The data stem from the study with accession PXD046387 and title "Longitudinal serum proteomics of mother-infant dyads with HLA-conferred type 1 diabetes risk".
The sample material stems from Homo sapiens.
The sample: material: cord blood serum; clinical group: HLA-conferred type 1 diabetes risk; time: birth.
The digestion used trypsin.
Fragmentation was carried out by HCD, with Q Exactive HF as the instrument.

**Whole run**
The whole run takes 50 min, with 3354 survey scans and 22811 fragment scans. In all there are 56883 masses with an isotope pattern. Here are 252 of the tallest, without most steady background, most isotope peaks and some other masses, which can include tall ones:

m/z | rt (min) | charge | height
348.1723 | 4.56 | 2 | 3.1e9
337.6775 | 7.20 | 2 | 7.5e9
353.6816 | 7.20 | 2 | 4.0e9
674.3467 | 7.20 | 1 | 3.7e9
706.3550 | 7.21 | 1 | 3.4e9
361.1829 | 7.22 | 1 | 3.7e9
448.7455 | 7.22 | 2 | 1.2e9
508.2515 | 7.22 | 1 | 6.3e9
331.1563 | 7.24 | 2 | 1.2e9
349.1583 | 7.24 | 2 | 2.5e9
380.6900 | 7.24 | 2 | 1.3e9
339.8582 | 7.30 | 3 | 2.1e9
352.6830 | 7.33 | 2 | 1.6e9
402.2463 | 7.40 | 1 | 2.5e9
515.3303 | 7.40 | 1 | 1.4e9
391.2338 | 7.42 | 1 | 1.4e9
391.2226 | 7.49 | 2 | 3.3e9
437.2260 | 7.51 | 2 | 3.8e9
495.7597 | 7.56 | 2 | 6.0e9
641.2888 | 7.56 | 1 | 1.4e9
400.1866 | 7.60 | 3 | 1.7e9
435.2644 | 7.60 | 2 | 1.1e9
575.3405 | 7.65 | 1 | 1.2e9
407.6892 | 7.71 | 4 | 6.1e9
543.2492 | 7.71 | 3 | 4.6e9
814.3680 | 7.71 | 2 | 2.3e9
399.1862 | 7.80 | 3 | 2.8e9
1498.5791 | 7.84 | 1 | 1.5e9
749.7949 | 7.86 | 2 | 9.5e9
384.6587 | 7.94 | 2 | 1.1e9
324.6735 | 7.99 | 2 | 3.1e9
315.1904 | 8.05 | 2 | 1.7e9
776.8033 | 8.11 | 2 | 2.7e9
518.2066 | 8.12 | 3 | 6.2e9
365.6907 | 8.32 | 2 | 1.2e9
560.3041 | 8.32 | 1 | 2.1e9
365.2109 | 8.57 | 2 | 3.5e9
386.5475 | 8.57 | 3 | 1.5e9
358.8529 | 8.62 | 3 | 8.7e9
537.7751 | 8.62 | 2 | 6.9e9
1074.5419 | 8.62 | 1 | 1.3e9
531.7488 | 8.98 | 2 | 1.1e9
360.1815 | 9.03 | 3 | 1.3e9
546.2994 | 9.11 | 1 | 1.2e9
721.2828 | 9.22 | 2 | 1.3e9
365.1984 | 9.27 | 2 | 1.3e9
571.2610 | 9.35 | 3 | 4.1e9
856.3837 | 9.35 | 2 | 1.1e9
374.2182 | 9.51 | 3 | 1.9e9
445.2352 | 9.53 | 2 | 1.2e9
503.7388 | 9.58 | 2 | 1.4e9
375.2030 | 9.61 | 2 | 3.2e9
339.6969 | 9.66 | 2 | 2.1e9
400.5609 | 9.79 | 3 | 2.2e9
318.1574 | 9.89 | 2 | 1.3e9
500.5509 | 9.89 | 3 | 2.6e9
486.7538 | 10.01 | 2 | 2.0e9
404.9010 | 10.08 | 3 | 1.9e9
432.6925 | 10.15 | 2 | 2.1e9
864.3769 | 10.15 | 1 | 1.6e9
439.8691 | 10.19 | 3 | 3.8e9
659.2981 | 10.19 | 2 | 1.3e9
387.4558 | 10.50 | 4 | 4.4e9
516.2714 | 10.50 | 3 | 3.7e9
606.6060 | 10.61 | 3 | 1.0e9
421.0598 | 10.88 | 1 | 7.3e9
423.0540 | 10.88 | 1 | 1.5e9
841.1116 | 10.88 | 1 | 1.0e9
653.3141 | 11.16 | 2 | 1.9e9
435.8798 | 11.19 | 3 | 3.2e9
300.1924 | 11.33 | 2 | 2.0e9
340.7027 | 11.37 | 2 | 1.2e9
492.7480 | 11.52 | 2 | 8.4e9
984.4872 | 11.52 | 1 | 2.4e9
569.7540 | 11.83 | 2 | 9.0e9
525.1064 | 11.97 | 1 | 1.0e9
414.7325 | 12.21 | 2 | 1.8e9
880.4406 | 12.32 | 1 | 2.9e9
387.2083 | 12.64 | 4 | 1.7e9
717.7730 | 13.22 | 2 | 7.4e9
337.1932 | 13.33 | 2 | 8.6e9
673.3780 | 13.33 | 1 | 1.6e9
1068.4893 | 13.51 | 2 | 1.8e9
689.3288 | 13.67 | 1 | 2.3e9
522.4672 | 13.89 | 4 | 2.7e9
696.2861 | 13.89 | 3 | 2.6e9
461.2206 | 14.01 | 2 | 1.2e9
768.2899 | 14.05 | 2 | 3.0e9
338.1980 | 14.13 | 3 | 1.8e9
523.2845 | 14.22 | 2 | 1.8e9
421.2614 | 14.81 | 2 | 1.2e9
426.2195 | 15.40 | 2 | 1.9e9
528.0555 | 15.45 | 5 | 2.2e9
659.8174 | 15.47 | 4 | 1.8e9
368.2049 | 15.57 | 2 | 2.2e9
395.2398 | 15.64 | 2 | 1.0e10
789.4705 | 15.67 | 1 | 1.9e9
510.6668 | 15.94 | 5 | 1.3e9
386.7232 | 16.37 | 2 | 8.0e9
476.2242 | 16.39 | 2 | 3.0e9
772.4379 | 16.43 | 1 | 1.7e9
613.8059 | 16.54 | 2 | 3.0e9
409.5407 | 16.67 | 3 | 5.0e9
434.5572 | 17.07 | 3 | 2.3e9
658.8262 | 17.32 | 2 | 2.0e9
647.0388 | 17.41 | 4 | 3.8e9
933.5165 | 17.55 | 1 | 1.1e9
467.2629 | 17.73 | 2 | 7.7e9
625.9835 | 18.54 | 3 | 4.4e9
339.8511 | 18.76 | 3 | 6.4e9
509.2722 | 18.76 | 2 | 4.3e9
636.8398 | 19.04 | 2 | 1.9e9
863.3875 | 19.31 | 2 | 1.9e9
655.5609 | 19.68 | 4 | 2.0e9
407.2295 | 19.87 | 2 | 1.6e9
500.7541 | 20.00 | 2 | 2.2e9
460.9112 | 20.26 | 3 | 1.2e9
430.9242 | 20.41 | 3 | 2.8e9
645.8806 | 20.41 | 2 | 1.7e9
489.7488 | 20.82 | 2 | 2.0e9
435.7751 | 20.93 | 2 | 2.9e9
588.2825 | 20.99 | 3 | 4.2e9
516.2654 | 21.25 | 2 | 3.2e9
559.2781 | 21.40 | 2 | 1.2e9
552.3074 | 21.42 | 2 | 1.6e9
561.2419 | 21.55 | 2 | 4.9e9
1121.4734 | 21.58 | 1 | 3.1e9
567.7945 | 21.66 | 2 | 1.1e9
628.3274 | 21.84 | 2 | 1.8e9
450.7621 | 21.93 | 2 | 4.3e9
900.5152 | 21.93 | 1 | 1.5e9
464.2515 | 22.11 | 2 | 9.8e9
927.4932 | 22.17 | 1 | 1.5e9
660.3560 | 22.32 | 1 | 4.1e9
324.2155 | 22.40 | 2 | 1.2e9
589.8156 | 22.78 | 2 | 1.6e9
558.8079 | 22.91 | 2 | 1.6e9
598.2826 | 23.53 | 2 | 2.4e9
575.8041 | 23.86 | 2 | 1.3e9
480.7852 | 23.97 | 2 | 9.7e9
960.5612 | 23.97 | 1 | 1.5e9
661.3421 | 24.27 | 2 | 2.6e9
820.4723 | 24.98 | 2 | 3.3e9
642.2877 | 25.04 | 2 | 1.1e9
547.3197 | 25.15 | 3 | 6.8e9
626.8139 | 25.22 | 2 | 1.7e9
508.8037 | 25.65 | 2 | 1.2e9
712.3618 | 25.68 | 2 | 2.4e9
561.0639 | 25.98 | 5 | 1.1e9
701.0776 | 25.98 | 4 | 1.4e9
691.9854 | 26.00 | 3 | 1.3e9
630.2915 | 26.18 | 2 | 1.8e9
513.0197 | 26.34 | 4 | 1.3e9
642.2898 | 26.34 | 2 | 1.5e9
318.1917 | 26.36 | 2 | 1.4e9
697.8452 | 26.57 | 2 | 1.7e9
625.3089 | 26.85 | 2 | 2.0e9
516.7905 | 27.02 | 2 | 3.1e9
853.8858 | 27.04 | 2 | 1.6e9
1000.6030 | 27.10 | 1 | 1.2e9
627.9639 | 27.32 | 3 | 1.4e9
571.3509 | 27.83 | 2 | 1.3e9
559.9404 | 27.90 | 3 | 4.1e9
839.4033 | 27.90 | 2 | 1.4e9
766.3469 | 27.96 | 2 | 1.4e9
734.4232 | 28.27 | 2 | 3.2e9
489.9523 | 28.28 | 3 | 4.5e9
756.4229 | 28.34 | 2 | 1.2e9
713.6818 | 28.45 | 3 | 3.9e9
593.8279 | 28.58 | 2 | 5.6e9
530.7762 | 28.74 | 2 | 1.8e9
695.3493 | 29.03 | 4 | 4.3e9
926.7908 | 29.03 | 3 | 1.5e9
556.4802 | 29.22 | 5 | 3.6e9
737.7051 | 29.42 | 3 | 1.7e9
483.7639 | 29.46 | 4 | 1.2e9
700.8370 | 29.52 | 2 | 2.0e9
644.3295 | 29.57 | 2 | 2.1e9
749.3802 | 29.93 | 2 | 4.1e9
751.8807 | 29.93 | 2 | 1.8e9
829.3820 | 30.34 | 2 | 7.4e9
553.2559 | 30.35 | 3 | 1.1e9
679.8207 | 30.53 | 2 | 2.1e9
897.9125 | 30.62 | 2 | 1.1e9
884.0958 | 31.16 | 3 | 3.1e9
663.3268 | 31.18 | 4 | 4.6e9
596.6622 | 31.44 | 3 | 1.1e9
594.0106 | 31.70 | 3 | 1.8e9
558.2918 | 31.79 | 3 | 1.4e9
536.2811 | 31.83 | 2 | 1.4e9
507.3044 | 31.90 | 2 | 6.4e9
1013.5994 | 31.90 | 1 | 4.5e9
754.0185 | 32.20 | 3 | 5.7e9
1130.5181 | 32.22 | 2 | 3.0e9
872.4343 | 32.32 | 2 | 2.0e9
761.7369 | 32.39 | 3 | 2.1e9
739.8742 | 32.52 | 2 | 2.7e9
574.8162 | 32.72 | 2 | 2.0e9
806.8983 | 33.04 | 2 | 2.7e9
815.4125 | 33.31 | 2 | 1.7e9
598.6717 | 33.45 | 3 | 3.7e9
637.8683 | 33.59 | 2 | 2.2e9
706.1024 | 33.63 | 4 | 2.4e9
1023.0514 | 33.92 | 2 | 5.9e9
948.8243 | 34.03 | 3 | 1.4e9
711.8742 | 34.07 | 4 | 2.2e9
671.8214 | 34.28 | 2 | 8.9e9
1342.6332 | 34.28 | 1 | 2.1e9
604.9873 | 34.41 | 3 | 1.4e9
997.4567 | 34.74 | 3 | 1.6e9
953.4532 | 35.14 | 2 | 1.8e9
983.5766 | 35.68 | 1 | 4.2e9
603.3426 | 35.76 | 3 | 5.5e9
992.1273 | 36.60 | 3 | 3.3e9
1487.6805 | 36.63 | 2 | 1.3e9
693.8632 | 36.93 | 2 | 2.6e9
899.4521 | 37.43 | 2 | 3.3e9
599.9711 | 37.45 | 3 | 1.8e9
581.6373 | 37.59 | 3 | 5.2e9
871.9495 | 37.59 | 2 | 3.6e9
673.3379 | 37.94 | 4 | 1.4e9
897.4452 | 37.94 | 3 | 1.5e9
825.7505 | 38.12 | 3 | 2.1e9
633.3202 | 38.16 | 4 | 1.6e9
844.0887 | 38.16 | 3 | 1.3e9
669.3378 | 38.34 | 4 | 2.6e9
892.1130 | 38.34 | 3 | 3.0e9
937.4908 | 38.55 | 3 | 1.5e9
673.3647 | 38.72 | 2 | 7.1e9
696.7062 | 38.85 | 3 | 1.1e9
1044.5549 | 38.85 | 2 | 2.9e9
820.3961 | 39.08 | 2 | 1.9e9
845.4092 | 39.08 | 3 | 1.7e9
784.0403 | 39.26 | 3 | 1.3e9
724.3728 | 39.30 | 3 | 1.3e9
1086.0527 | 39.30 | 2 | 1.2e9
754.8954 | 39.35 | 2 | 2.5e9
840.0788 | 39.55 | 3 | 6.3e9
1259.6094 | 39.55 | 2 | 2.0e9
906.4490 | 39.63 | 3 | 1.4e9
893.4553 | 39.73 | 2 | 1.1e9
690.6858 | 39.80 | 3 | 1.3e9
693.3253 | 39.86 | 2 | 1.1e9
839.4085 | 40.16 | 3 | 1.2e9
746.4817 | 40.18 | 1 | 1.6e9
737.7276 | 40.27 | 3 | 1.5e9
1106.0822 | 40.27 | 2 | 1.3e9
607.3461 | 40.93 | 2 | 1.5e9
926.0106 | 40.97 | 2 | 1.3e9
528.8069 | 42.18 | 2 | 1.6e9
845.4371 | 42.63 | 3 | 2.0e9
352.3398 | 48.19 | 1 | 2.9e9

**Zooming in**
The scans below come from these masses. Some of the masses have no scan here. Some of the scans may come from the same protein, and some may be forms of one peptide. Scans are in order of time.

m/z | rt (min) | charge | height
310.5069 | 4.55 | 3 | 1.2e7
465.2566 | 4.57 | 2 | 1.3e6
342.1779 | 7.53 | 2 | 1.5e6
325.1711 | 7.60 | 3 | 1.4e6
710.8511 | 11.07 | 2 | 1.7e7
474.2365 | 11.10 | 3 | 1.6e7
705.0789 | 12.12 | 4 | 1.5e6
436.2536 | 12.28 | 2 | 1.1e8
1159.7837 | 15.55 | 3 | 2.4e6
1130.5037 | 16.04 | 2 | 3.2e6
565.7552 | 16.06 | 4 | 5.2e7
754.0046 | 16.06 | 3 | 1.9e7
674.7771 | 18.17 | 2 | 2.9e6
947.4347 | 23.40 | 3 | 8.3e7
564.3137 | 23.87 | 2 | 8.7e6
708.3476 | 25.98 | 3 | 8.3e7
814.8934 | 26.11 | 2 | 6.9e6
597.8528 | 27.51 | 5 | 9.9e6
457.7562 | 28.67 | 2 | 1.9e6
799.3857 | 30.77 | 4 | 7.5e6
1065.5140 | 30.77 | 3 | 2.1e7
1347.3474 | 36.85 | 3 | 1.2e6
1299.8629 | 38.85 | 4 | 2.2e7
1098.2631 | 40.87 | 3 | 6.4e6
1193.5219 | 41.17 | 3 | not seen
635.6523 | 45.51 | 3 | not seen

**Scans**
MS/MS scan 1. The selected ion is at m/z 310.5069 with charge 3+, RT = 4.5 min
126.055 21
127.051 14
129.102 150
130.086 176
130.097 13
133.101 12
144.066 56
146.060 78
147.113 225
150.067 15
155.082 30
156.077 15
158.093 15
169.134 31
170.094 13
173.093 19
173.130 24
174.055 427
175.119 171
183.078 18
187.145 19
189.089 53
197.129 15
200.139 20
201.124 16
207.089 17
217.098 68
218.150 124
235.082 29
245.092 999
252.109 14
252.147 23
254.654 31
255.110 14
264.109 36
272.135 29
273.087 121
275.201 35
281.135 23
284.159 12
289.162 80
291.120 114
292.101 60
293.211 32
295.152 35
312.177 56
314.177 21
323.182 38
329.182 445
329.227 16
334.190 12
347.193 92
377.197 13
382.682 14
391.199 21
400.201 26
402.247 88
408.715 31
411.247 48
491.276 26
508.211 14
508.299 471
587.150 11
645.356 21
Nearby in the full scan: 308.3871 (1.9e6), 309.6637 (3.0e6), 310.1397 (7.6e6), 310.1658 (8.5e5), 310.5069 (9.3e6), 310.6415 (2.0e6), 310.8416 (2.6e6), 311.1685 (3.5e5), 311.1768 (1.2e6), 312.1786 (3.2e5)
Likeliest peptide: LGNHPVHR
Confidence in the match: very strong, 99%
Alternatives: none found
Source protein: Complement C1r subcomponent-like protein (C1RL, Q9NZP8)
Annotated peaks: y1 at 175.12 | y2 at 312.18 | y3 at 411.25 | y4 at 508.30 | y4 2+ at 254.65 | y5 at 645.36 | y5 2+ at 323.18 | y7 2+ at 408.72 | y1-NH3 at 158.09 | y2-NH3 at 295.15 | y4-NH3 at 491.28 | y7-NH3 2+ at 400.20

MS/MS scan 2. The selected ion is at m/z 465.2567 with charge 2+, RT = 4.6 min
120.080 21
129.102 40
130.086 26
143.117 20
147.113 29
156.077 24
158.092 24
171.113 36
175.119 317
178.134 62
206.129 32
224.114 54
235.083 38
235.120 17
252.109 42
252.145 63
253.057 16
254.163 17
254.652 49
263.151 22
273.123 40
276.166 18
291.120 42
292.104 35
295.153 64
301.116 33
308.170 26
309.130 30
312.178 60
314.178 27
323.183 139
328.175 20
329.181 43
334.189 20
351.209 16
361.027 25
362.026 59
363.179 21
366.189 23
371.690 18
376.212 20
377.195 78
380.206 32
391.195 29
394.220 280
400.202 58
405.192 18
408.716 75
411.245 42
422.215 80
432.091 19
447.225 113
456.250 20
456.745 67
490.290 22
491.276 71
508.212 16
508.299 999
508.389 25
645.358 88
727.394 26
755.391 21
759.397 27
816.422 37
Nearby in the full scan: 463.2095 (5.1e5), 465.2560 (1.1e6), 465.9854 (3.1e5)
The same neutral mass as scan 1, in a different charge state and at about the same time. Recurring here: that scan's y1, y2, y3, y4, y4 2+, y5, y5 2+ and y7 2+.
Likeliest peptide: LGNHPVHR
Confidence in the match: very strong, 99%
Alternatives: none found
Source protein: Complement C1r subcomponent-like protein (C1RL, Q9NZP8)
Annotated peaks: y1 at 175.12 | y2 at 312.18 | y3 at 411.25 | y4 at 508.30 | y4 2+ at 254.65 | y5 at 645.36 | y5 2+ at 323.18 | y6 at 759.40 | y6 2+ at 380.21 | y7 at 816.42 | y7 2+ at 408.72 | b2 at 171.11 | b4 at 422.22 | b7 at 755.39 | y1-NH3 at 158.09 | y2-NH3 at 295.15 | y3-NH3 at 394.22 | y4-H2O at 490.29 | y4-NH3 at 491.28 | y6-NH3 2+ at 371.69 | y7-NH3 2+ at 400.20 | b4-NH3 at 405.19 | a2 at 143.12 | a7 at 727.39 | parent-H2O 2+ at 456.25 | parent-NH3 2+ at 456.75 | int NH-CO at 224.11 | int HP at 235.12 | int NH at 252.11 | int GNH at 309.13 | int HPV at 334.19

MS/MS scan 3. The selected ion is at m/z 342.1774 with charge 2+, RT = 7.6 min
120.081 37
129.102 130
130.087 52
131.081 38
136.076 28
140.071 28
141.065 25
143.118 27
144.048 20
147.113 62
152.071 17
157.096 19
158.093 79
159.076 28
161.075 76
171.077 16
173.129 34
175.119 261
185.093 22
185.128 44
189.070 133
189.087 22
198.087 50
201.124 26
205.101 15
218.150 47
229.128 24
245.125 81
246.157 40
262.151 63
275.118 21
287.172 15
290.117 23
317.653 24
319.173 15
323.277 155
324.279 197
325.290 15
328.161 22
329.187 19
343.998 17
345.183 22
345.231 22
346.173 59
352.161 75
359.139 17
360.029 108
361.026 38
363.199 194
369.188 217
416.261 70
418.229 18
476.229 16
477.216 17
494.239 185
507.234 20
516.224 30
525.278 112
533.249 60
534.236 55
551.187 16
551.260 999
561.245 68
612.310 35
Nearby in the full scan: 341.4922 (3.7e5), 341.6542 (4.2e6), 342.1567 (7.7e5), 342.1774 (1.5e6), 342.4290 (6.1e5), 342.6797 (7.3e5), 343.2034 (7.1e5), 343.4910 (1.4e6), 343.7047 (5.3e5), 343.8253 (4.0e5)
Likeliest peptide: ASGVPD[Dehydrated]R
Confidence in the match: strong, 90%
Alternatives: none found
Source protein: Immunoglobulin kappa variable 2D-28 (IGKV2D-28, P01615) (or a close relative)
Annotated peaks: y1 at 175.12 | y3 at 369.19 | y5 at 525.28 | y6 at 612.31 | b2 at 159.08 | y1-NH3 at 158.09 | y3-NH3 at 352.16 | b2-H2O at 141.07 | b3-H2O at 198.09 | a2 at 131.08

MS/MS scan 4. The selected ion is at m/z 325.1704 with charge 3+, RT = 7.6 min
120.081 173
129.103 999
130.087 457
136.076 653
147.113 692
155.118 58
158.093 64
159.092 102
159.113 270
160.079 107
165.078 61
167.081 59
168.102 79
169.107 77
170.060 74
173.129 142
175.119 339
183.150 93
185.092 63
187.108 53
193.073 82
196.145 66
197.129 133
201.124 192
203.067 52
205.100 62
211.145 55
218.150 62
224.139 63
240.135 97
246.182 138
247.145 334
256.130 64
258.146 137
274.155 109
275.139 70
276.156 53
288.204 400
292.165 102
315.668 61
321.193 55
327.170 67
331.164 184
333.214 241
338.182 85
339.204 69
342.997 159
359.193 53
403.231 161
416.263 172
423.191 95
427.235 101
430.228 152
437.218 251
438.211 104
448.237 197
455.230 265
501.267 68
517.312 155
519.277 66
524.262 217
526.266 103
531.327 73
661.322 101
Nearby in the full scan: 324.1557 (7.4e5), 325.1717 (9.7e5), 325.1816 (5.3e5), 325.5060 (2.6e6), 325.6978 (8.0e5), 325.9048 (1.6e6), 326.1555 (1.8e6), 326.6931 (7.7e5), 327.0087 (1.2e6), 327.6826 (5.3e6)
Likeliest peptide: KYYADSVK
Confidence in the match: very strong, 99%
Alternatives: none found
Source protein: Immunoglobulin heavy variable 3-30-3 (IGHV3-30-3, P0DP02) (or a close relative)
Annotated peaks: y1 at 147.11 | y2 at 246.18 | y3 at 333.21 | y4 at 448.24 | y5 at 519.28 | b2 at 292.17 | b3 at 455.23 | b4 at 526.27 | y1-H2O at 129.10 | y1-NH3 at 130.09 | y4-H2O at 430.23 | y5-H2O at 501.27 | b2-H2O at 274.16 | b2-NH3 at 275.14 | b3-H2O at 437.22 | a3 at 427.24 | imm(Y) at 136.08

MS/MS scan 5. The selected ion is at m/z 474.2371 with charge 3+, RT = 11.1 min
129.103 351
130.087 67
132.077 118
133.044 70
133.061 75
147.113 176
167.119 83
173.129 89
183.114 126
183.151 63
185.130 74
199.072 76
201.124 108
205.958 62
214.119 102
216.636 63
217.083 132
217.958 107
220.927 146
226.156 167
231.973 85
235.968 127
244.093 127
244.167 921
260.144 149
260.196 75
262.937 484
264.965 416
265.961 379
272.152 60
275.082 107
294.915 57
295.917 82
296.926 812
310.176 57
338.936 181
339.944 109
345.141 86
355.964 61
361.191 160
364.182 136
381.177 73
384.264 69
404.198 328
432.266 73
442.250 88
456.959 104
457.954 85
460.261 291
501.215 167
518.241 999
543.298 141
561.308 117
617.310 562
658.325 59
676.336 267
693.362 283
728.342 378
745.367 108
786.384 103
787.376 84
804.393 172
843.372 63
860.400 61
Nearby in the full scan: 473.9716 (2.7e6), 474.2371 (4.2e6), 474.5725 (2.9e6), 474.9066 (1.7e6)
Likeliest peptide: KMTVTDQVNC[Carbamidomethyl]PK
Confidence in the match: very strong, 99%
Alternatives: none found
Source protein: Apolipoprotein D (APOD, P05090)
Annotated peaks: y1 at 147.11 | y2 at 244.17 | y3 at 404.20 | y4 at 518.24 | y5 at 617.31 | y6 at 745.37 | y7 at 860.40 | b2 at 260.14 | b3 at 361.19 | b4 at 460.26 | b5 at 561.31 | b6 at 676.34 | b7 at 804.39 | y1-H2O at 129.10 | y1-NH3 at 130.09 | y2-H2O at 226.16 | y4-NH3 at 501.22 | y6-NH3 at 728.34 | y7-NH3 at 843.37 | b4-H2O at 442.25 | b5-H2O at 543.30 | b5-H2O 2+ at 272.15 | b6-H2O at 658.33 | b7-H2O at 786.38 | b7-NH3 at 787.38 | a4 at 432.27 | int TV-CO at 173.13 | int TV-H2O at 183.11 | int TD-H2O at 199.07 | int TV at 201.12 | int VN at 214.12 | int TD at 217.08 | int DQ at 244.09 | int NC[Carbamidomethyl] at 275.08 | int TDQ at 345.14 | imm(C(cam)) at 133.04

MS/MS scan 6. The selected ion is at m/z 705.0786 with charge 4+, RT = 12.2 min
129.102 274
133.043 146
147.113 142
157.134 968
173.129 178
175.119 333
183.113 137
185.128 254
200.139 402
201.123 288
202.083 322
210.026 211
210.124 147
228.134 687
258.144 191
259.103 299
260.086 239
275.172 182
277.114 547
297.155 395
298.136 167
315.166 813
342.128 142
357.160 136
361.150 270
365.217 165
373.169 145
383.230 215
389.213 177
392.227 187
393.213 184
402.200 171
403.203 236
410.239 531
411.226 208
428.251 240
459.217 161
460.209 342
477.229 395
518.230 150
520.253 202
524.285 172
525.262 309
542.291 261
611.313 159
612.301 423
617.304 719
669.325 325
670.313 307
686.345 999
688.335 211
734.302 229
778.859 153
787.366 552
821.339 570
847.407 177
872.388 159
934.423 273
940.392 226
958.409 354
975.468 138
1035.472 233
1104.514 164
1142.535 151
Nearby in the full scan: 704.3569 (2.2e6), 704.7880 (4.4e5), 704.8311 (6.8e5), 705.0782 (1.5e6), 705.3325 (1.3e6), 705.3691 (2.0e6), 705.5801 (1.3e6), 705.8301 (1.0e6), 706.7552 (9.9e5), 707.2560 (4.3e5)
Likeliest peptide: AINSC[Carbamidomethyl]HTSSLATPEDKEQAQQMNQK picked at isotope +1
Confidence in the match: strong, 90%
Alternatives: none found
Source protein: Prolactin (PRL, P01236)
Annotated peaks: y1 at 147.11 | y2 at 275.17 | y3 at 389.21 | y4 at 520.25 | y7 at 847.41 | y8 at 975.47 | y9 at 1104.51 | y13 2+ at 787.37 | b2 at 185.13 | b9 at 958.41 | b11 at 1142.54 | y1-H2O at 129.10 | y2-NH3 at 258.14 | y13-NH3 2+ at 778.86 | b9-H2O at 940.39 | a2 at 157.13 | int INS-H2O at 297.16 | int INS at 315.17 | int PED at 342.13 | int EDK at 373.17 | int LATP at 383.23 | imm(C(cam)) at 133.04

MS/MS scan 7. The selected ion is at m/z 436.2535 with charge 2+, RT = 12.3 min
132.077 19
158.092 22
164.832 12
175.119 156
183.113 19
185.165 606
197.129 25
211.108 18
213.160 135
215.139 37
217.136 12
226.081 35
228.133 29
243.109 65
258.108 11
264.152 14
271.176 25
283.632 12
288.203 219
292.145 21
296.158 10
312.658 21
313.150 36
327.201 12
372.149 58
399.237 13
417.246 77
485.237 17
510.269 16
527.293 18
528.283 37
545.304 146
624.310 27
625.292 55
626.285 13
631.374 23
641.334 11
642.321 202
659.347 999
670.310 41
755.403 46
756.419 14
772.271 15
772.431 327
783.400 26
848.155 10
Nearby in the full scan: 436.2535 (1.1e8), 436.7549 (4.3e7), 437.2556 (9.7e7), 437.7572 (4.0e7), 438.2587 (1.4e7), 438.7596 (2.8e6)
Likeliest peptide: VLNQELR
Confidence in the match: very strong, 99%
Alternatives: none found
Source protein: Apolipoprotein D (APOD, P05090)
Annotated peaks: y1 at 175.12 | y2 at 288.20 | y3 at 417.25 | y4 at 545.30 | y5 at 659.35 | y6 at 772.43 | b2 at 213.16 | b3 at 327.20 | y1-NH3 at 158.09 | y2-NH3 at 271.18 | y3-H2O at 399.24 | y4-H2O at 527.29 | y4-H2O 2+ at 264.15 | y5-H2O at 641.33 | y5-NH3 at 642.32 | y6-NH3 at 755.40 | a2 at 185.17 | int LN at 228.13 | int NQ at 243.11 | int QE at 258.11 | int NQE at 372.15 | int LNQE at 485.24

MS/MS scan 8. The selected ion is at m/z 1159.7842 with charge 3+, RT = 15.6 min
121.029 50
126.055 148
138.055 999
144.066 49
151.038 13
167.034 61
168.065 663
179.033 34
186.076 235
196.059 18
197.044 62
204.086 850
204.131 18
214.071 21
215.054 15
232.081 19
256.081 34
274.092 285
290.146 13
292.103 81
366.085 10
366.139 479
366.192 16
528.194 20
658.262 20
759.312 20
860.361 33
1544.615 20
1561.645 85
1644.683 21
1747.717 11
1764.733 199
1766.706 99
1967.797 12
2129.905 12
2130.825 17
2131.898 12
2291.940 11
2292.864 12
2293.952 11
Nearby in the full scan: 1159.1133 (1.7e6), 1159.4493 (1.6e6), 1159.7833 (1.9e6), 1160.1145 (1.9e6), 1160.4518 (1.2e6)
Likeliest peptide: ISEEN[Glycan:HexNAc4Hex5NeuAc1]ETTC[Carbamidomethyl]YMGK picked at isotope +2
Confidence in the match: strong, 90%
Alternatives: none found
Source protein: Complement factor H (CFH, P08603)
Annotated peaks: y2 at 204.13 | y5 at 658.26 | y6 at 759.31 | y7 at 860.36 | ox HexNAc fragment at 138.06 | ox HexNAc fragment at 144.07 | ox HexNAc-2H2O at 168.07 | ox HexNAc-H2O at 186.08 | ox HexNAc at 204.09 | ox NeuAc-H2O at 274.09 | ox NeuAc at 292.10 | ox HexHexNAc at 366.14 | ox Hex2HexNAc at 528.19 | Y0 at 1561.65 | Y1 at 1764.73 | Y2 at 1967.80 | Y3 at 2129.91 | Y4 at 2291.94

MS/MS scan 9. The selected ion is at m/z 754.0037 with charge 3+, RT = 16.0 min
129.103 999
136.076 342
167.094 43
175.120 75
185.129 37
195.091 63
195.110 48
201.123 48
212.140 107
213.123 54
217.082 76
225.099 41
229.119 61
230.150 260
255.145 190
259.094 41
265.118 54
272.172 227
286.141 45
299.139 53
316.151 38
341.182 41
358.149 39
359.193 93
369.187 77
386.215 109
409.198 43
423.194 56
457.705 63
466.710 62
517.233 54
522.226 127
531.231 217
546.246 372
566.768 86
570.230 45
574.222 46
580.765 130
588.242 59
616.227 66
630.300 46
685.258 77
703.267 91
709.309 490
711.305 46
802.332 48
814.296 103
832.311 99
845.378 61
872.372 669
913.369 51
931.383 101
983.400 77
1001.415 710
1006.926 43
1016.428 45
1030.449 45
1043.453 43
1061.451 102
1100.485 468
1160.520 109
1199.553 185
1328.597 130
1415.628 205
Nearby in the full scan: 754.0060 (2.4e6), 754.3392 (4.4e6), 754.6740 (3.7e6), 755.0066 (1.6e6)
Likeliest peptide: TKEEYGHSEVVEYYC[Carbamidomethyl]NPR
Confidence in the match: very strong, 99%
Alternatives: none found
Source protein: Complement factor H (CFH, P08603)
Annotated peaks: y1 at 175.12 | y2 at 272.17 | y3 at 386.22 | y4 at 546.25 | y5 at 709.31 | y6 at 872.37 | y7 at 1001.42 | y8 at 1100.49 | y9 at 1199.55 | y10 at 1328.60 | y11 at 1415.63 | b2 at 230.15 | b3 at 359.19 | b7 at 845.38 | b7 2+ at 423.19 | b8 2+ at 466.71 | b9 at 1061.45 | b9 2+ at 531.23 | b10 at 1160.52 | b10 2+ at 580.77 | b11 2+ at 630.30 | b17 2+ at 1043.45 | y2-NH3 at 255.15 | y3-NH3 at 369.19 | y7-H2O at 983.40 | y16-H2O 2+ at 1006.93 | b2-H2O at 212.14 | b2-NH3 at 213.12 | b3-H2O at 341.18 | b8-H2O 2+ at 457.71 | b9-H2O 2+ at 522.23 | int EV-CO at 201.12 | int SE at 217.08 | int HS at 225.10 | int EV at 229.12 | int EE at 259.09 | int SEV at 316.15 | int YGH at 358.15 | imm(Y) at 136.08

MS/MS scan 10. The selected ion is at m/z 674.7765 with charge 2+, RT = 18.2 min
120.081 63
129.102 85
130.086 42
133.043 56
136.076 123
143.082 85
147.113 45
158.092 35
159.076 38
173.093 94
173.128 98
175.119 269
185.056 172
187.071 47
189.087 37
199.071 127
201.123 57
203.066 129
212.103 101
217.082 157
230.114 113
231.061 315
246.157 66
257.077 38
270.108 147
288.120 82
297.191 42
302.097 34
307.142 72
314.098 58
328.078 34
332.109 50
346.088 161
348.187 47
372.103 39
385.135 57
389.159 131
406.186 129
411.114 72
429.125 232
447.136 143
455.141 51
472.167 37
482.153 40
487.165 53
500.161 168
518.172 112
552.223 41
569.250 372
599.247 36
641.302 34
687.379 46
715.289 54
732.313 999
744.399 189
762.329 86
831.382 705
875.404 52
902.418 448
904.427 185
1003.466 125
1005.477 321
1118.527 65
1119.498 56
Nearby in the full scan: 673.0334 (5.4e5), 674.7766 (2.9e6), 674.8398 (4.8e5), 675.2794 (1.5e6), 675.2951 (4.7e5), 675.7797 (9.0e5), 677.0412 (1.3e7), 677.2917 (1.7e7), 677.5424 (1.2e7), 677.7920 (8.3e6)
Likeliest peptide: [Formyl]-SDDTAVYYC[Carbamidomethyl]AR
Confidence in the match: moderate, 70%
Alternatives: S[Formyl]DDTAVYYC[Carbamidomethyl]AR (very weak, 15%)
Positional isomers that this scan does not fully resolve.
Source protein: Immunoglobulin heavy variable 1-2 (IGHV1-2, P23083) (or a close relative)
Annotated peaks, assuming the first: y1 at 175.12 | y2 at 246.16 | y3 at 406.19 | y4 at 569.25 | y5 at 732.31 | y6 at 831.38 | y7 at 902.42 | y8 at 1003.47 | b2 at 231.06 | b3 at 346.09 | b4 at 447.14 | b5 at 518.17 | y1-NH3 at 158.09 | y3-NH3 at 389.16 | y4-NH3 at 552.22 | y5-NH3 at 715.29 | b3-H2O at 328.08 | b4-H2O at 429.13 | b5-H2O at 500.16 | a2 at 203.07 | int TA at 173.09 | int DT-CO at 189.09 | int DT-H2O at 199.07 | int DT at 217.08 | int DTA-H2O at 270.11 | int DTA at 288.12 | int DDT-H2O at 314.10 | int DDT at 332.11 | int YYC[Carbamidomethyl] at 487.17 | imm(C(cam)) at 133.04 | imm(Y) at 136.08

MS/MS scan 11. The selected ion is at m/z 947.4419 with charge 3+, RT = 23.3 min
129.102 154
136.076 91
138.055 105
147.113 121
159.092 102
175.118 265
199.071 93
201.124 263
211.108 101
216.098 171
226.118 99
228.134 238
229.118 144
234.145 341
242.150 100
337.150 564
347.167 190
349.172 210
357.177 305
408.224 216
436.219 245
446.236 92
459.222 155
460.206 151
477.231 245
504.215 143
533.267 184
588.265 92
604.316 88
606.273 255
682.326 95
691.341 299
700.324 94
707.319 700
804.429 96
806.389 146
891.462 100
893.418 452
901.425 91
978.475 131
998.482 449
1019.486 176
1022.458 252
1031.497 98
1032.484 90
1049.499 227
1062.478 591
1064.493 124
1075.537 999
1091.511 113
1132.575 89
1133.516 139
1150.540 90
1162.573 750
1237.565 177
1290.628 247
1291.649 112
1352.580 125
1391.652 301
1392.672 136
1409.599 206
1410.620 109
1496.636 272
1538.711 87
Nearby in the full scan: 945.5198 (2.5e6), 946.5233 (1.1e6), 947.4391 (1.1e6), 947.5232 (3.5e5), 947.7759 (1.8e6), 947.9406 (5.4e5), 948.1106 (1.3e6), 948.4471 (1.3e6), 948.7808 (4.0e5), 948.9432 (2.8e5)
Likeliest peptide: LC[Carbamidomethyl]FPGARC[Carbamidomethyl]DIQMTQSPSSLSASVGDR
Confidence in the match: very strong, 99%
Alternatives: none found
Source protein: Immunoglobulin kappa variable 1D-16 (IGKV1D-16, P01601) (or a close relative)
Annotated peaks: y1 at 175.12 | y3 at 347.17 | y4 at 446.24 | y5 at 533.27 | y6 at 604.32 | y7 at 691.34 | y8 at 804.43 | y9 at 891.46 | y10 at 978.48 | y11 at 1075.54 | y12 at 1162.57 | y13 at 1290.63 | y14 at 1391.65 | y21 2+ at 1133.52 | int PGA at 226.12 | int DIQ at 357.18

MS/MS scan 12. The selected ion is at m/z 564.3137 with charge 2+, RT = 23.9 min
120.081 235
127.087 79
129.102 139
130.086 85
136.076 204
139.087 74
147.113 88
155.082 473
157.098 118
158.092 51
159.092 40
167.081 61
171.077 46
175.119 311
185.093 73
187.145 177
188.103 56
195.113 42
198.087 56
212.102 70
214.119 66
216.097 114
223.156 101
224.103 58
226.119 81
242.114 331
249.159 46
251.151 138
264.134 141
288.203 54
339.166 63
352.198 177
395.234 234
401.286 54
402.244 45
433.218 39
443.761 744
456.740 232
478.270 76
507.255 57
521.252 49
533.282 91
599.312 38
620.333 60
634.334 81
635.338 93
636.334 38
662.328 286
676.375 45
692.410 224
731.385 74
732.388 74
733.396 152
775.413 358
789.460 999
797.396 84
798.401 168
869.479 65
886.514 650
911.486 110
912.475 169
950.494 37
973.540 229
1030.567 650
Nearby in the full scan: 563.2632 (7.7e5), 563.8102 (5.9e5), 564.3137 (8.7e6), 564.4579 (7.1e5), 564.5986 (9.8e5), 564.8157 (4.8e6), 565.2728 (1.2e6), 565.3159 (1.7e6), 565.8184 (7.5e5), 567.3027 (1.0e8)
Likeliest peptide: PGSPPQYLLR
Confidence in the match: very strong, 99%
Alternatives: none found
Source protein: Immunoglobulin lambda variable 5-45 (IGLV5-45, A0A087WSX0)
Annotated peaks: y1 at 175.12 | y2 at 288.20 | y3 at 401.29 | y5 at 692.41 | y6 at 789.46 | y6 2+ at 395.23 | y7 at 886.51 | y7 2+ at 443.76 | y8 at 973.54 | y9 at 1030.57 | b2 at 155.08 | b3 at 242.11 | b4 at 339.17 | y1-NH3 at 158.09 | y8-H2O 2+ at 478.27 | b3-H2O at 224.10 | a2 at 127.09 | a3 at 214.12 | int SP-CO at 157.10 | int SP-H2O at 167.08 | int SP at 185.09 | int PP at 195.11 | int PQ at 226.12 | imm(Y) at 136.08

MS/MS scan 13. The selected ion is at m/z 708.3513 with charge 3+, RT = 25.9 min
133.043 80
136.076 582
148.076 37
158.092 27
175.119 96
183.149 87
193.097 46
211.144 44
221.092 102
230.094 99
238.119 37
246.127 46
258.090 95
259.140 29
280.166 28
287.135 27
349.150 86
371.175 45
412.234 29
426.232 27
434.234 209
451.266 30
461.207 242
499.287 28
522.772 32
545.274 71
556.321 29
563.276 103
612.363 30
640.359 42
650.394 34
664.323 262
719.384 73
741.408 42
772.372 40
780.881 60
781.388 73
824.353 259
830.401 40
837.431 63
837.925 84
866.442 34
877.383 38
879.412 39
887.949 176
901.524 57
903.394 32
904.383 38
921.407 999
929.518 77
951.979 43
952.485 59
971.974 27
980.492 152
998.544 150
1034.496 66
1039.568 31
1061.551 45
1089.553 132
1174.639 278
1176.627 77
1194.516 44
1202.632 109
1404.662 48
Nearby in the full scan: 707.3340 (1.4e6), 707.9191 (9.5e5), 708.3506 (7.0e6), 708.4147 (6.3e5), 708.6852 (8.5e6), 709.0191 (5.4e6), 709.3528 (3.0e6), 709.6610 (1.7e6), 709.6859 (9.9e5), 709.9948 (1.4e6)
Likeliest peptide: YGQTIRPIC[Carbamidomethyl]LPC[Carbamidomethyl]TEGTTR
Confidence in the match: very strong, 99%
Alternatives: none found
Source protein: Complement factor B (CFB, P00751)
Annotated peaks: y1 at 175.12 | y4 at 434.23 | y6 at 664.32 | y7 at 824.35 | y8 at 921.41 | y8 2+ at 461.21 | y9 at 1034.50 | y10 at 1194.52 | y12 at 1404.66 | y14 2+ at 837.43 | y15 2+ at 887.95 | y16 2+ at 951.98 | y17 2+ at 980.49 | b2 at 221.09 | b3 at 349.15 | b5 at 563.28 | b6 at 719.38 | b8 at 929.52 | b9 at 1089.55 | b9 2+ at 545.27 | b10 at 1202.63 | b13 2+ at 780.88 | y1-NH3 at 158.09 | y2-NH3 at 259.14 | y8-H2O at 903.39 | y8-NH3 at 904.38 | y17-NH3 2+ at 971.97 | b13-NH3 2+ at 772.37 | a2 at 193.10 | a8 at 901.52 | a9 at 1061.55 | a10 at 1174.64 | int PI-CO at 183.15 | int PI at 211.14 | int PC[Carbamidomethyl]-CO at 230.09 | int PC[Carbamidomethyl] at 258.09 | int GQT at 287.14 | int PIC[Carbamidomethyl] at 371.18 | imm(C(cam)) at 133.04 | imm(Y) at 136.08 | b13 2+ M+1 at 781.39 | y16 2+ M+1 at 952.49

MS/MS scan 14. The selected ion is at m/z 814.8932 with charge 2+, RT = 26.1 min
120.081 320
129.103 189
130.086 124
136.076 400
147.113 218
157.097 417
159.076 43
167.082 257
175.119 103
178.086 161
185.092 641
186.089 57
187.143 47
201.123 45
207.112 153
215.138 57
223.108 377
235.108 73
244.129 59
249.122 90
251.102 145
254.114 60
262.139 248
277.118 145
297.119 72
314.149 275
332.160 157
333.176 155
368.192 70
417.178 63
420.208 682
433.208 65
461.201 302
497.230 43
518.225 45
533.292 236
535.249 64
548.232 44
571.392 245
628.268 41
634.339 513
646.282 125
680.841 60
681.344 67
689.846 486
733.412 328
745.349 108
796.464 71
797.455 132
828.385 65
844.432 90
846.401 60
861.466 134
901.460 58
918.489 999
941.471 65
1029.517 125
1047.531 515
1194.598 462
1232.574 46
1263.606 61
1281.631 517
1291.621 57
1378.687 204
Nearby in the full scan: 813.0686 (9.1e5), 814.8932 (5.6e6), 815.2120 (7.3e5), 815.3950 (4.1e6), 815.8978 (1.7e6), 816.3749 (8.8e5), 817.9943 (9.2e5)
Likeliest peptide: unknown

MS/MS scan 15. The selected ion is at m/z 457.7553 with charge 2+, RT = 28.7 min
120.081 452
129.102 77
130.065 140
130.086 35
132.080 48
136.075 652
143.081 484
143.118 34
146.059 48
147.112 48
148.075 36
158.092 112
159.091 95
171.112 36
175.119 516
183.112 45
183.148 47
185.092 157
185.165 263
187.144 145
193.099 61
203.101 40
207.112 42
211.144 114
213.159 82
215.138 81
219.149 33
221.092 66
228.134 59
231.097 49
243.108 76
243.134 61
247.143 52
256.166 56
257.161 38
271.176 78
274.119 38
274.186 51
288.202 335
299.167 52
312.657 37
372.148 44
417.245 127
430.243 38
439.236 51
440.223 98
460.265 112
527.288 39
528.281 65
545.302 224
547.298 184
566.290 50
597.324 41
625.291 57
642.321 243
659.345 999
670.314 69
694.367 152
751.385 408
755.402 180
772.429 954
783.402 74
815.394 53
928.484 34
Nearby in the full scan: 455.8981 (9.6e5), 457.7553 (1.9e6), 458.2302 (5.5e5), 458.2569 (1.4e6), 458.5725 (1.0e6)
Relative to scan 7, the neutral mass is about 43.00 Da heavier. Recurring here: scan 7's y1, y2, y3, y4, y5 and y6. Moved by the same mass: that scan's b2 to 256.17.
Likeliest peptide: [Carbamyl]-VLNQELR
Confidence in the match: strong, 90%
Alternatives: none found
Source protein: Apolipoprotein D (APOD, P05090)
Annotated peaks: y1 at 175.12 | y2 at 288.20 | y3 at 417.25 | y4 at 545.30 | y5 at 659.35 | y6 at 772.43 | b1 at 143.08 | b2 at 256.17 | y1-NH3 at 158.09 | y2-NH3 at 271.18 | y4-H2O at 527.29 | y4-NH3 at 528.28 | y5-NH3 at 642.32 | y6-NH3 at 755.40 | int EL-CO at 215.14 | int LN at 228.13 | int NQ at 243.11 | int EL at 243.13 | int NQE at 372.15

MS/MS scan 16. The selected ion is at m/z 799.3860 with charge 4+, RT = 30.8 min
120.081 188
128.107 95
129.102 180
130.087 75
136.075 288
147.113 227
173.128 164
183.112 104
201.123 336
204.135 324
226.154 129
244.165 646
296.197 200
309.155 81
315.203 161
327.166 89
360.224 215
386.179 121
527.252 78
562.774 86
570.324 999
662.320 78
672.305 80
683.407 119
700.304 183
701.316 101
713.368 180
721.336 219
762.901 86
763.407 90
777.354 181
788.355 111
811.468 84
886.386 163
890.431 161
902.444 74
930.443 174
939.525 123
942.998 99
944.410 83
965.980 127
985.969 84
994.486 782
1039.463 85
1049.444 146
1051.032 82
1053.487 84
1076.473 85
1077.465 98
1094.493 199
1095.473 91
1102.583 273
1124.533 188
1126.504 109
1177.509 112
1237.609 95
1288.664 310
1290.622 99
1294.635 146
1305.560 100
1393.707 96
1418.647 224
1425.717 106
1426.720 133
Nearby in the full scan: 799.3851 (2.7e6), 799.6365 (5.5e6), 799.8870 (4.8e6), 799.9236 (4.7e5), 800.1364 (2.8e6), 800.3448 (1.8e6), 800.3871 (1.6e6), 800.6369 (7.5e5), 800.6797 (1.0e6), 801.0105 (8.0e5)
Likeliest peptide: VTISC[Carbamidomethyl]TGSSSNIGAGYDVHWYQQLPGTAPK
Confidence in the match: very strong, 99%
Alternatives: none found
Source protein: Immunoglobulin lambda variable 1-40 (IGLV1-40, P01703)
Annotated peaks: y1 at 147.11 | y2 at 244.17 | y3 at 315.20 | y6 at 570.32 | y7 at 683.41 | y8 at 811.47 | y9 at 939.53 | y10 at 1102.58 | y11 at 1288.66 | y12 at 1425.72 | y12 2+ at 713.37 | y13 2+ at 762.90 | y17 2+ at 965.98 | y18 2+ at 994.49 | y19 2+ at 1051.03 | b2 at 201.12 | b6 at 662.32 | y1-H2O at 129.10 | y1-NH3 at 130.09 | y2-H2O at 226.15 | y18-NH3 2+ at 985.97 | b2-H2O at 183.11 | b3-H2O at 296.20 | b8-H2O at 788.36 | b11-H2O at 1076.47 | a2 at 173.13 | int PGTA at 327.17 | imm(Y) at 136.08 | y13 2+ M+1 at 763.41 | y12 M+1 at 1426.72
Further peaks fit a co-eluting peptide: RNDYLDIYAIGVGK (2+), giving y2 at 204.14 | y4 at 360.22 | b3 at 386.18 | b6 at 777.35 | b7 at 890.43 | b9 at 1124.53 | b11 at 1294.64 | b12 at 1393.71

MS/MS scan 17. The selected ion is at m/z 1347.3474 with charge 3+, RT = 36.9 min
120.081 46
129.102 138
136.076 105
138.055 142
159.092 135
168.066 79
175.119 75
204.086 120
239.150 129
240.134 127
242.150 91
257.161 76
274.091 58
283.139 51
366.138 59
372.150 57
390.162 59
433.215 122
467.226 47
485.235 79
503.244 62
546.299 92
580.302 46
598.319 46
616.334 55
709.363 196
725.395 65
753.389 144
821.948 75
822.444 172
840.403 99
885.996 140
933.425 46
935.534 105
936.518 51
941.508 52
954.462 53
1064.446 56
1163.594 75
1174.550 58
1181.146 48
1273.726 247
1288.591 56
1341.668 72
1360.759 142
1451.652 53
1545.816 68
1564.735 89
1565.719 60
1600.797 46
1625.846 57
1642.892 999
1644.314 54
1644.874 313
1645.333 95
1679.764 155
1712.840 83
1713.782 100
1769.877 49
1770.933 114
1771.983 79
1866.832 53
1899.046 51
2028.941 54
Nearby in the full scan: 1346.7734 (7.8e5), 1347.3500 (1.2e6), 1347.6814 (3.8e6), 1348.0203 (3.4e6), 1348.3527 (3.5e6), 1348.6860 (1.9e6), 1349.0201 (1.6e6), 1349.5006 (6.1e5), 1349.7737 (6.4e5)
Likeliest peptide: SSQSLLHSNGYNYLDWYLQKPGQSPQLLIYLGSNR
Confidence in the match: very strong, 99%
Alternatives: none found
Source protein: Immunoglobulin kappa variable 2D-28 (IGKV2D-28, P01615)
Annotated peaks: y1 at 175.12 | y4 at 433.22 | y5 at 546.30 | y6 at 709.36 | y7 at 822.44 | y8 at 935.53 | y11 at 1273.73 | y12 at 1360.76 | y15 at 1642.89 | y15 2+ at 821.95 | y16 2+ at 886.00 | y17 at 1899.05 | y20 2+ at 1181.15 | y27 2+ at 1600.80 | y28 2+ at 1644.31 | b4 at 390.16 | b5 at 503.24 | b6 at 616.33 | b7 at 753.39 | b9 at 954.46 | b11 at 1174.55 | b12 at 1288.59 | b13 at 1451.65 | b14 at 1564.74 | b15 at 1679.76 | b16 2+ at 933.43 | y17-NH3 2+ at 941.51 | b4-H2O at 372.15 | b5-H2O at 485.24 | b6-H2O at 598.32 | a7 at 725.40 | parent-NH3 3+ at 1341.67 | int LQ at 242.15 | int QK at 257.16 | int PGQ at 283.14 | int PGQSP at 467.23 | imm(Y) at 136.08 | imm(W) at 159.09

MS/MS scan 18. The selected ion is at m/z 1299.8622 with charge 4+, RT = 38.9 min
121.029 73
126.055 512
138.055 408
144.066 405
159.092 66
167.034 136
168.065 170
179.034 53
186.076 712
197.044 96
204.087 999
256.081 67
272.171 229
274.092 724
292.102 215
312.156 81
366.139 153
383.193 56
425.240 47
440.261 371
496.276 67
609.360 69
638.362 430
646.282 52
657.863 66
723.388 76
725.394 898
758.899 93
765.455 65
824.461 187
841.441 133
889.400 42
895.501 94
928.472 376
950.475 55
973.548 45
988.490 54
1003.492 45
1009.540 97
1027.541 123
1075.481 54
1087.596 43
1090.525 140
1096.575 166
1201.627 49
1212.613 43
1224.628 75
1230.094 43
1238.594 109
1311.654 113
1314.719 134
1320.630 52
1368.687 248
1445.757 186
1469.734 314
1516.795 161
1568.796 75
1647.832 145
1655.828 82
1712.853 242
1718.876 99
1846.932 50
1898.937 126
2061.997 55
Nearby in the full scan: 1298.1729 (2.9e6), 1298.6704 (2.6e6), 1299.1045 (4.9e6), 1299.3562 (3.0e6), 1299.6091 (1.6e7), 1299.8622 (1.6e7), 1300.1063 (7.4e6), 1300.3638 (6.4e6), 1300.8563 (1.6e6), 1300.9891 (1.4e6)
Likeliest peptide: unassigned

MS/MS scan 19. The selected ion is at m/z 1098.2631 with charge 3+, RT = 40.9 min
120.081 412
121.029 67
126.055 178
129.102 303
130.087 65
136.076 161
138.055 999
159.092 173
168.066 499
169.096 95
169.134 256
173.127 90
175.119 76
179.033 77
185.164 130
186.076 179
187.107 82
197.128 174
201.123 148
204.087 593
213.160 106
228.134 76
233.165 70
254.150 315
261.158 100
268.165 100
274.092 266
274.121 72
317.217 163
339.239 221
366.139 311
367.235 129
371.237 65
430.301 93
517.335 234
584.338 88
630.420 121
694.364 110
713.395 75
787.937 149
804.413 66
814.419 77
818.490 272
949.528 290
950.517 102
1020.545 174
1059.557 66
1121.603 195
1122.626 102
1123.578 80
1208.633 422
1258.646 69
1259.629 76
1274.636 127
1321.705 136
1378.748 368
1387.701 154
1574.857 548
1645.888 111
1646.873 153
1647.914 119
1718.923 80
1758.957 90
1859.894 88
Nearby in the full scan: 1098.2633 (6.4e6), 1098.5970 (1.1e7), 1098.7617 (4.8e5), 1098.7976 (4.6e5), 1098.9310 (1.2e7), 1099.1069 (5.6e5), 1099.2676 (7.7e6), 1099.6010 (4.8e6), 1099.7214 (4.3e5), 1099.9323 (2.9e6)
Likeliest peptide: VLKDQVNTFDNIFIAPVGISTAMGMISLGLK
Confidence in the match: very strong, 99%
Alternatives: none found
Source protein: Heparin cofactor 2 (SERPIND1, P05546)
Annotated peaks: y3 at 317.22 | y4 at 430.30 | y5 at 517.34 | y6 at 630.42 | y8 at 818.49 | y9 at 949.53 | y10 at 1020.55 | y11 at 1121.60 | y12 at 1208.63 | y13 at 1321.71 | y14 at 1378.75 | y16 at 1574.86 | y16 2+ at 787.94 | y17 at 1645.89 | y18 at 1758.96 | b2 at 213.16 | b5 at 584.34 | b11 at 1274.64 | b12 at 1387.70 | b12 2+ at 694.36 | b15 at 1718.92 | y1-H2O at 129.10 | y1-NH3 at 130.09 | a2 at 185.16 | int AP at 169.10 | int PV-CO at 169.13 | int IS-CO at 173.13 | int PV at 197.13 | int IS at 201.12 | int QV at 228.13 | int IF-CO at 233.17 | int PVG at 254.15 | int IF at 261.16 | int APV at 268.17 | int PVGI at 367.24 | imm(F) at 120.08

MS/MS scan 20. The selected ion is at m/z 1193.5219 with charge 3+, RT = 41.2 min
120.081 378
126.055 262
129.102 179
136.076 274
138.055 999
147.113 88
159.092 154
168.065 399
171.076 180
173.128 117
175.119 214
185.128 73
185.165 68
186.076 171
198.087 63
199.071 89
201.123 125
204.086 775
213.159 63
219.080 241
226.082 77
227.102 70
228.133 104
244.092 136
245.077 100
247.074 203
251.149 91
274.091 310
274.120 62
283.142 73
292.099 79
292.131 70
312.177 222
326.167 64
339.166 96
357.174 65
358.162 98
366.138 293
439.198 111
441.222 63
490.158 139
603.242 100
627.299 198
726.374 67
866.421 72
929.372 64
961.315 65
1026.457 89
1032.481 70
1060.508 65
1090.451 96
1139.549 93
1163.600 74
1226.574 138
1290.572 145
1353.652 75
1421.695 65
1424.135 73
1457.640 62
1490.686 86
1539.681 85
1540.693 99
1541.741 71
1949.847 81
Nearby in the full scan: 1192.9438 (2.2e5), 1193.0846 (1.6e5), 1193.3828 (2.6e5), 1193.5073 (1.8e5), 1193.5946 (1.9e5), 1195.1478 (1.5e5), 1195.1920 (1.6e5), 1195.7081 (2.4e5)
Likeliest peptide: DMENLEDVFYQMIDESQSLSLC[Carbamidomethyl]GM[Oxidation]VWEHR picked at isotope +1
Confidence in the match: strong, 90%
Alternatives: none found
Source protein: Complement factor B (CFB, P00751)
Annotated peaks: y1 at 175.12 | y2 at 312.18 | y3 at 441.22 | y4 at 627.30 | y5 at 726.37 | y8 at 1090.45 | y10 at 1290.57 | y12 at 1490.69 | y16 at 1949.85 | b2 at 247.07 | b4 at 490.16 | b5 at 603.24 | y7-CH4SO at 866.42 | y8-CH4SO at 1026.46 | y10-CH4SO at 1226.57 | a2 at 219.08 | int ENL-H2O at 339.17 | int ENL at 357.17 | int LED at 358.16 | int FYQ at 439.20 | imm(F) at 120.08 | imm(Y) at 136.08 | imm(W) at 159.09

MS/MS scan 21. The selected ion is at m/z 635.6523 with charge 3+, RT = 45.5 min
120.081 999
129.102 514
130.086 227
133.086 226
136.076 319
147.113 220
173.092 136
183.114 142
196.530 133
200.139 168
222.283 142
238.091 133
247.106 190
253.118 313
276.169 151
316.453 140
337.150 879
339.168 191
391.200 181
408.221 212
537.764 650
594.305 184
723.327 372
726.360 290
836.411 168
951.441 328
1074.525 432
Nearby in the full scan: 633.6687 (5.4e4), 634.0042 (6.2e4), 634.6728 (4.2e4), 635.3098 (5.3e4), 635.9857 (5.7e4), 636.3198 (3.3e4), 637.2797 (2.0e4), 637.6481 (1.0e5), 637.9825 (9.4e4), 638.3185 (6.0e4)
Likeliest peptide: EPQVYTLPPSREEMTK
Confidence in the match: strong, 90%
Alternatives: none found
Source protein: Immunoglobulin heavy constant gamma 2 (IGHG2, P01859) (or a close relative)
Annotated peaks: y1 at 147.11 | y9 at 1074.53 | y9 2+ at 537.76 | y10 2+ at 594.31 | y12 2+ at 726.36 | y1-H2O at 129.10 | y1-NH3 at 130.09 | b3-H2O at 337.15 | int QVY at 391.20 | imm(Y) at 136.08

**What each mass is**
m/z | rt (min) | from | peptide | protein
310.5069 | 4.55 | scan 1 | LGNHPVHR | C1RL
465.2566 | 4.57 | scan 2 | LGNHPVHR | C1RL
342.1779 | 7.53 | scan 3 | ASGVPD[Dehydrated]R | IGKV2D-28 (or a close relative)
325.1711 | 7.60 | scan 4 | KYYADSVK | IGHV3-30-3 (or a close relative)
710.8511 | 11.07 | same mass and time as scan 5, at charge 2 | KMTVTDQVNC[Carbamidomethyl]PK | APOD
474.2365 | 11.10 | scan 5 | KMTVTDQVNC[Carbamidomethyl]PK | APOD
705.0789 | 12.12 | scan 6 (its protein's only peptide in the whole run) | AINSC[Carbamidomethyl]HTSSLATPEDKEQAQQMNQK picked at isotope +1 | PRL (rests on one peptide)
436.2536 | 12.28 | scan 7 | VLNQELR | APOD
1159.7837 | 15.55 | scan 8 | ISEEN[Glycan:HexNAc4Hex5NeuAc1]ETTC[Carbamidomethyl]YMGK picked at isotope +2 | CFH
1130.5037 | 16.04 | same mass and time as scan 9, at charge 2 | TKEEYGHSEVVEYYC[Carbamidomethyl]NPR | CFH
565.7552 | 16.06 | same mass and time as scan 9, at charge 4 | TKEEYGHSEVVEYYC[Carbamidomethyl]NPR | CFH
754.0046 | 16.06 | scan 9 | TKEEYGHSEVVEYYC[Carbamidomethyl]NPR | CFH
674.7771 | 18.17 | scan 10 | [Formyl]-SDDTAVYYC[Carbamidomethyl]AR (site uncertain) | IGHV1-2 (or a close relative)
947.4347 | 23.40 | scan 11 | LC[Carbamidomethyl]FPGARC[Carbamidomethyl]DIQMTQSPSSLSASVGDR | IGKV1D-16 (or a close relative)
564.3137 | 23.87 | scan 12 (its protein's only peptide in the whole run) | PGSPPQYLLR | IGLV5-45 (rests on one peptide)
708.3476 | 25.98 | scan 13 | YGQTIRPIC[Carbamidomethyl]LPC[Carbamidomethyl]TEGTTR | CFB
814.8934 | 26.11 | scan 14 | unlabelled | -
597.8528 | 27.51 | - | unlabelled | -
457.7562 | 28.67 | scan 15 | [Carbamyl]-VLNQELR | APOD
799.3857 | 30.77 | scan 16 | VTISC[Carbamidomethyl]TGSSSNIGAGYDVHWYQQLPGTAPK | IGLV1-40
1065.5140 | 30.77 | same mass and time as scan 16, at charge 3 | VTISC[Carbamidomethyl]TGSSSNIGAGYDVHWYQQLPGTAPK | IGLV1-40
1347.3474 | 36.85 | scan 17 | SSQSLLHSNGYNYLDWYLQKPGQSPQLLIYLGSNR | IGKV2D-28
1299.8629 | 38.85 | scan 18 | unlabelled | -
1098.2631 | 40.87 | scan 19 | VLKDQVNTFDNIFIAPVGISTAMGMISLGLK | SERPIND1
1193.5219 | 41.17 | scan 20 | DMENLEDVFYQMIDESQSLSLC[Carbamidomethyl]GM[Oxidation]VWEHR picked at isotope +1 | CFB
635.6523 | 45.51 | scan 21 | EPQVYTLPPSREEMTK | IGHG2 (or a close relative)

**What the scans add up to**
- Scans 3 and 17: 2 peptides of Immunoglobulin kappa variable 2D-28 (IGKV2D-28, P01615). These scans cover residues 45-86 of its 120 residues. 1 of the peptides could also come from a close relative.
- Scans 5, 7 and 15: 2 peptides of Apolipoprotein D (APOD, P05090). These scans cover residues 76-82 and 176-187 of its 189 residues.
- Scans 8 and 9: 2 peptides of Complement factor H (CFH, P08603). These scans cover residues 645-662 and 907-919 of its 1231 residues.
- Scans 13 and 20: 2 peptides of Complement factor B (CFB, P00751). These scans cover residues 457-485 and 588-605 of its 764 residues.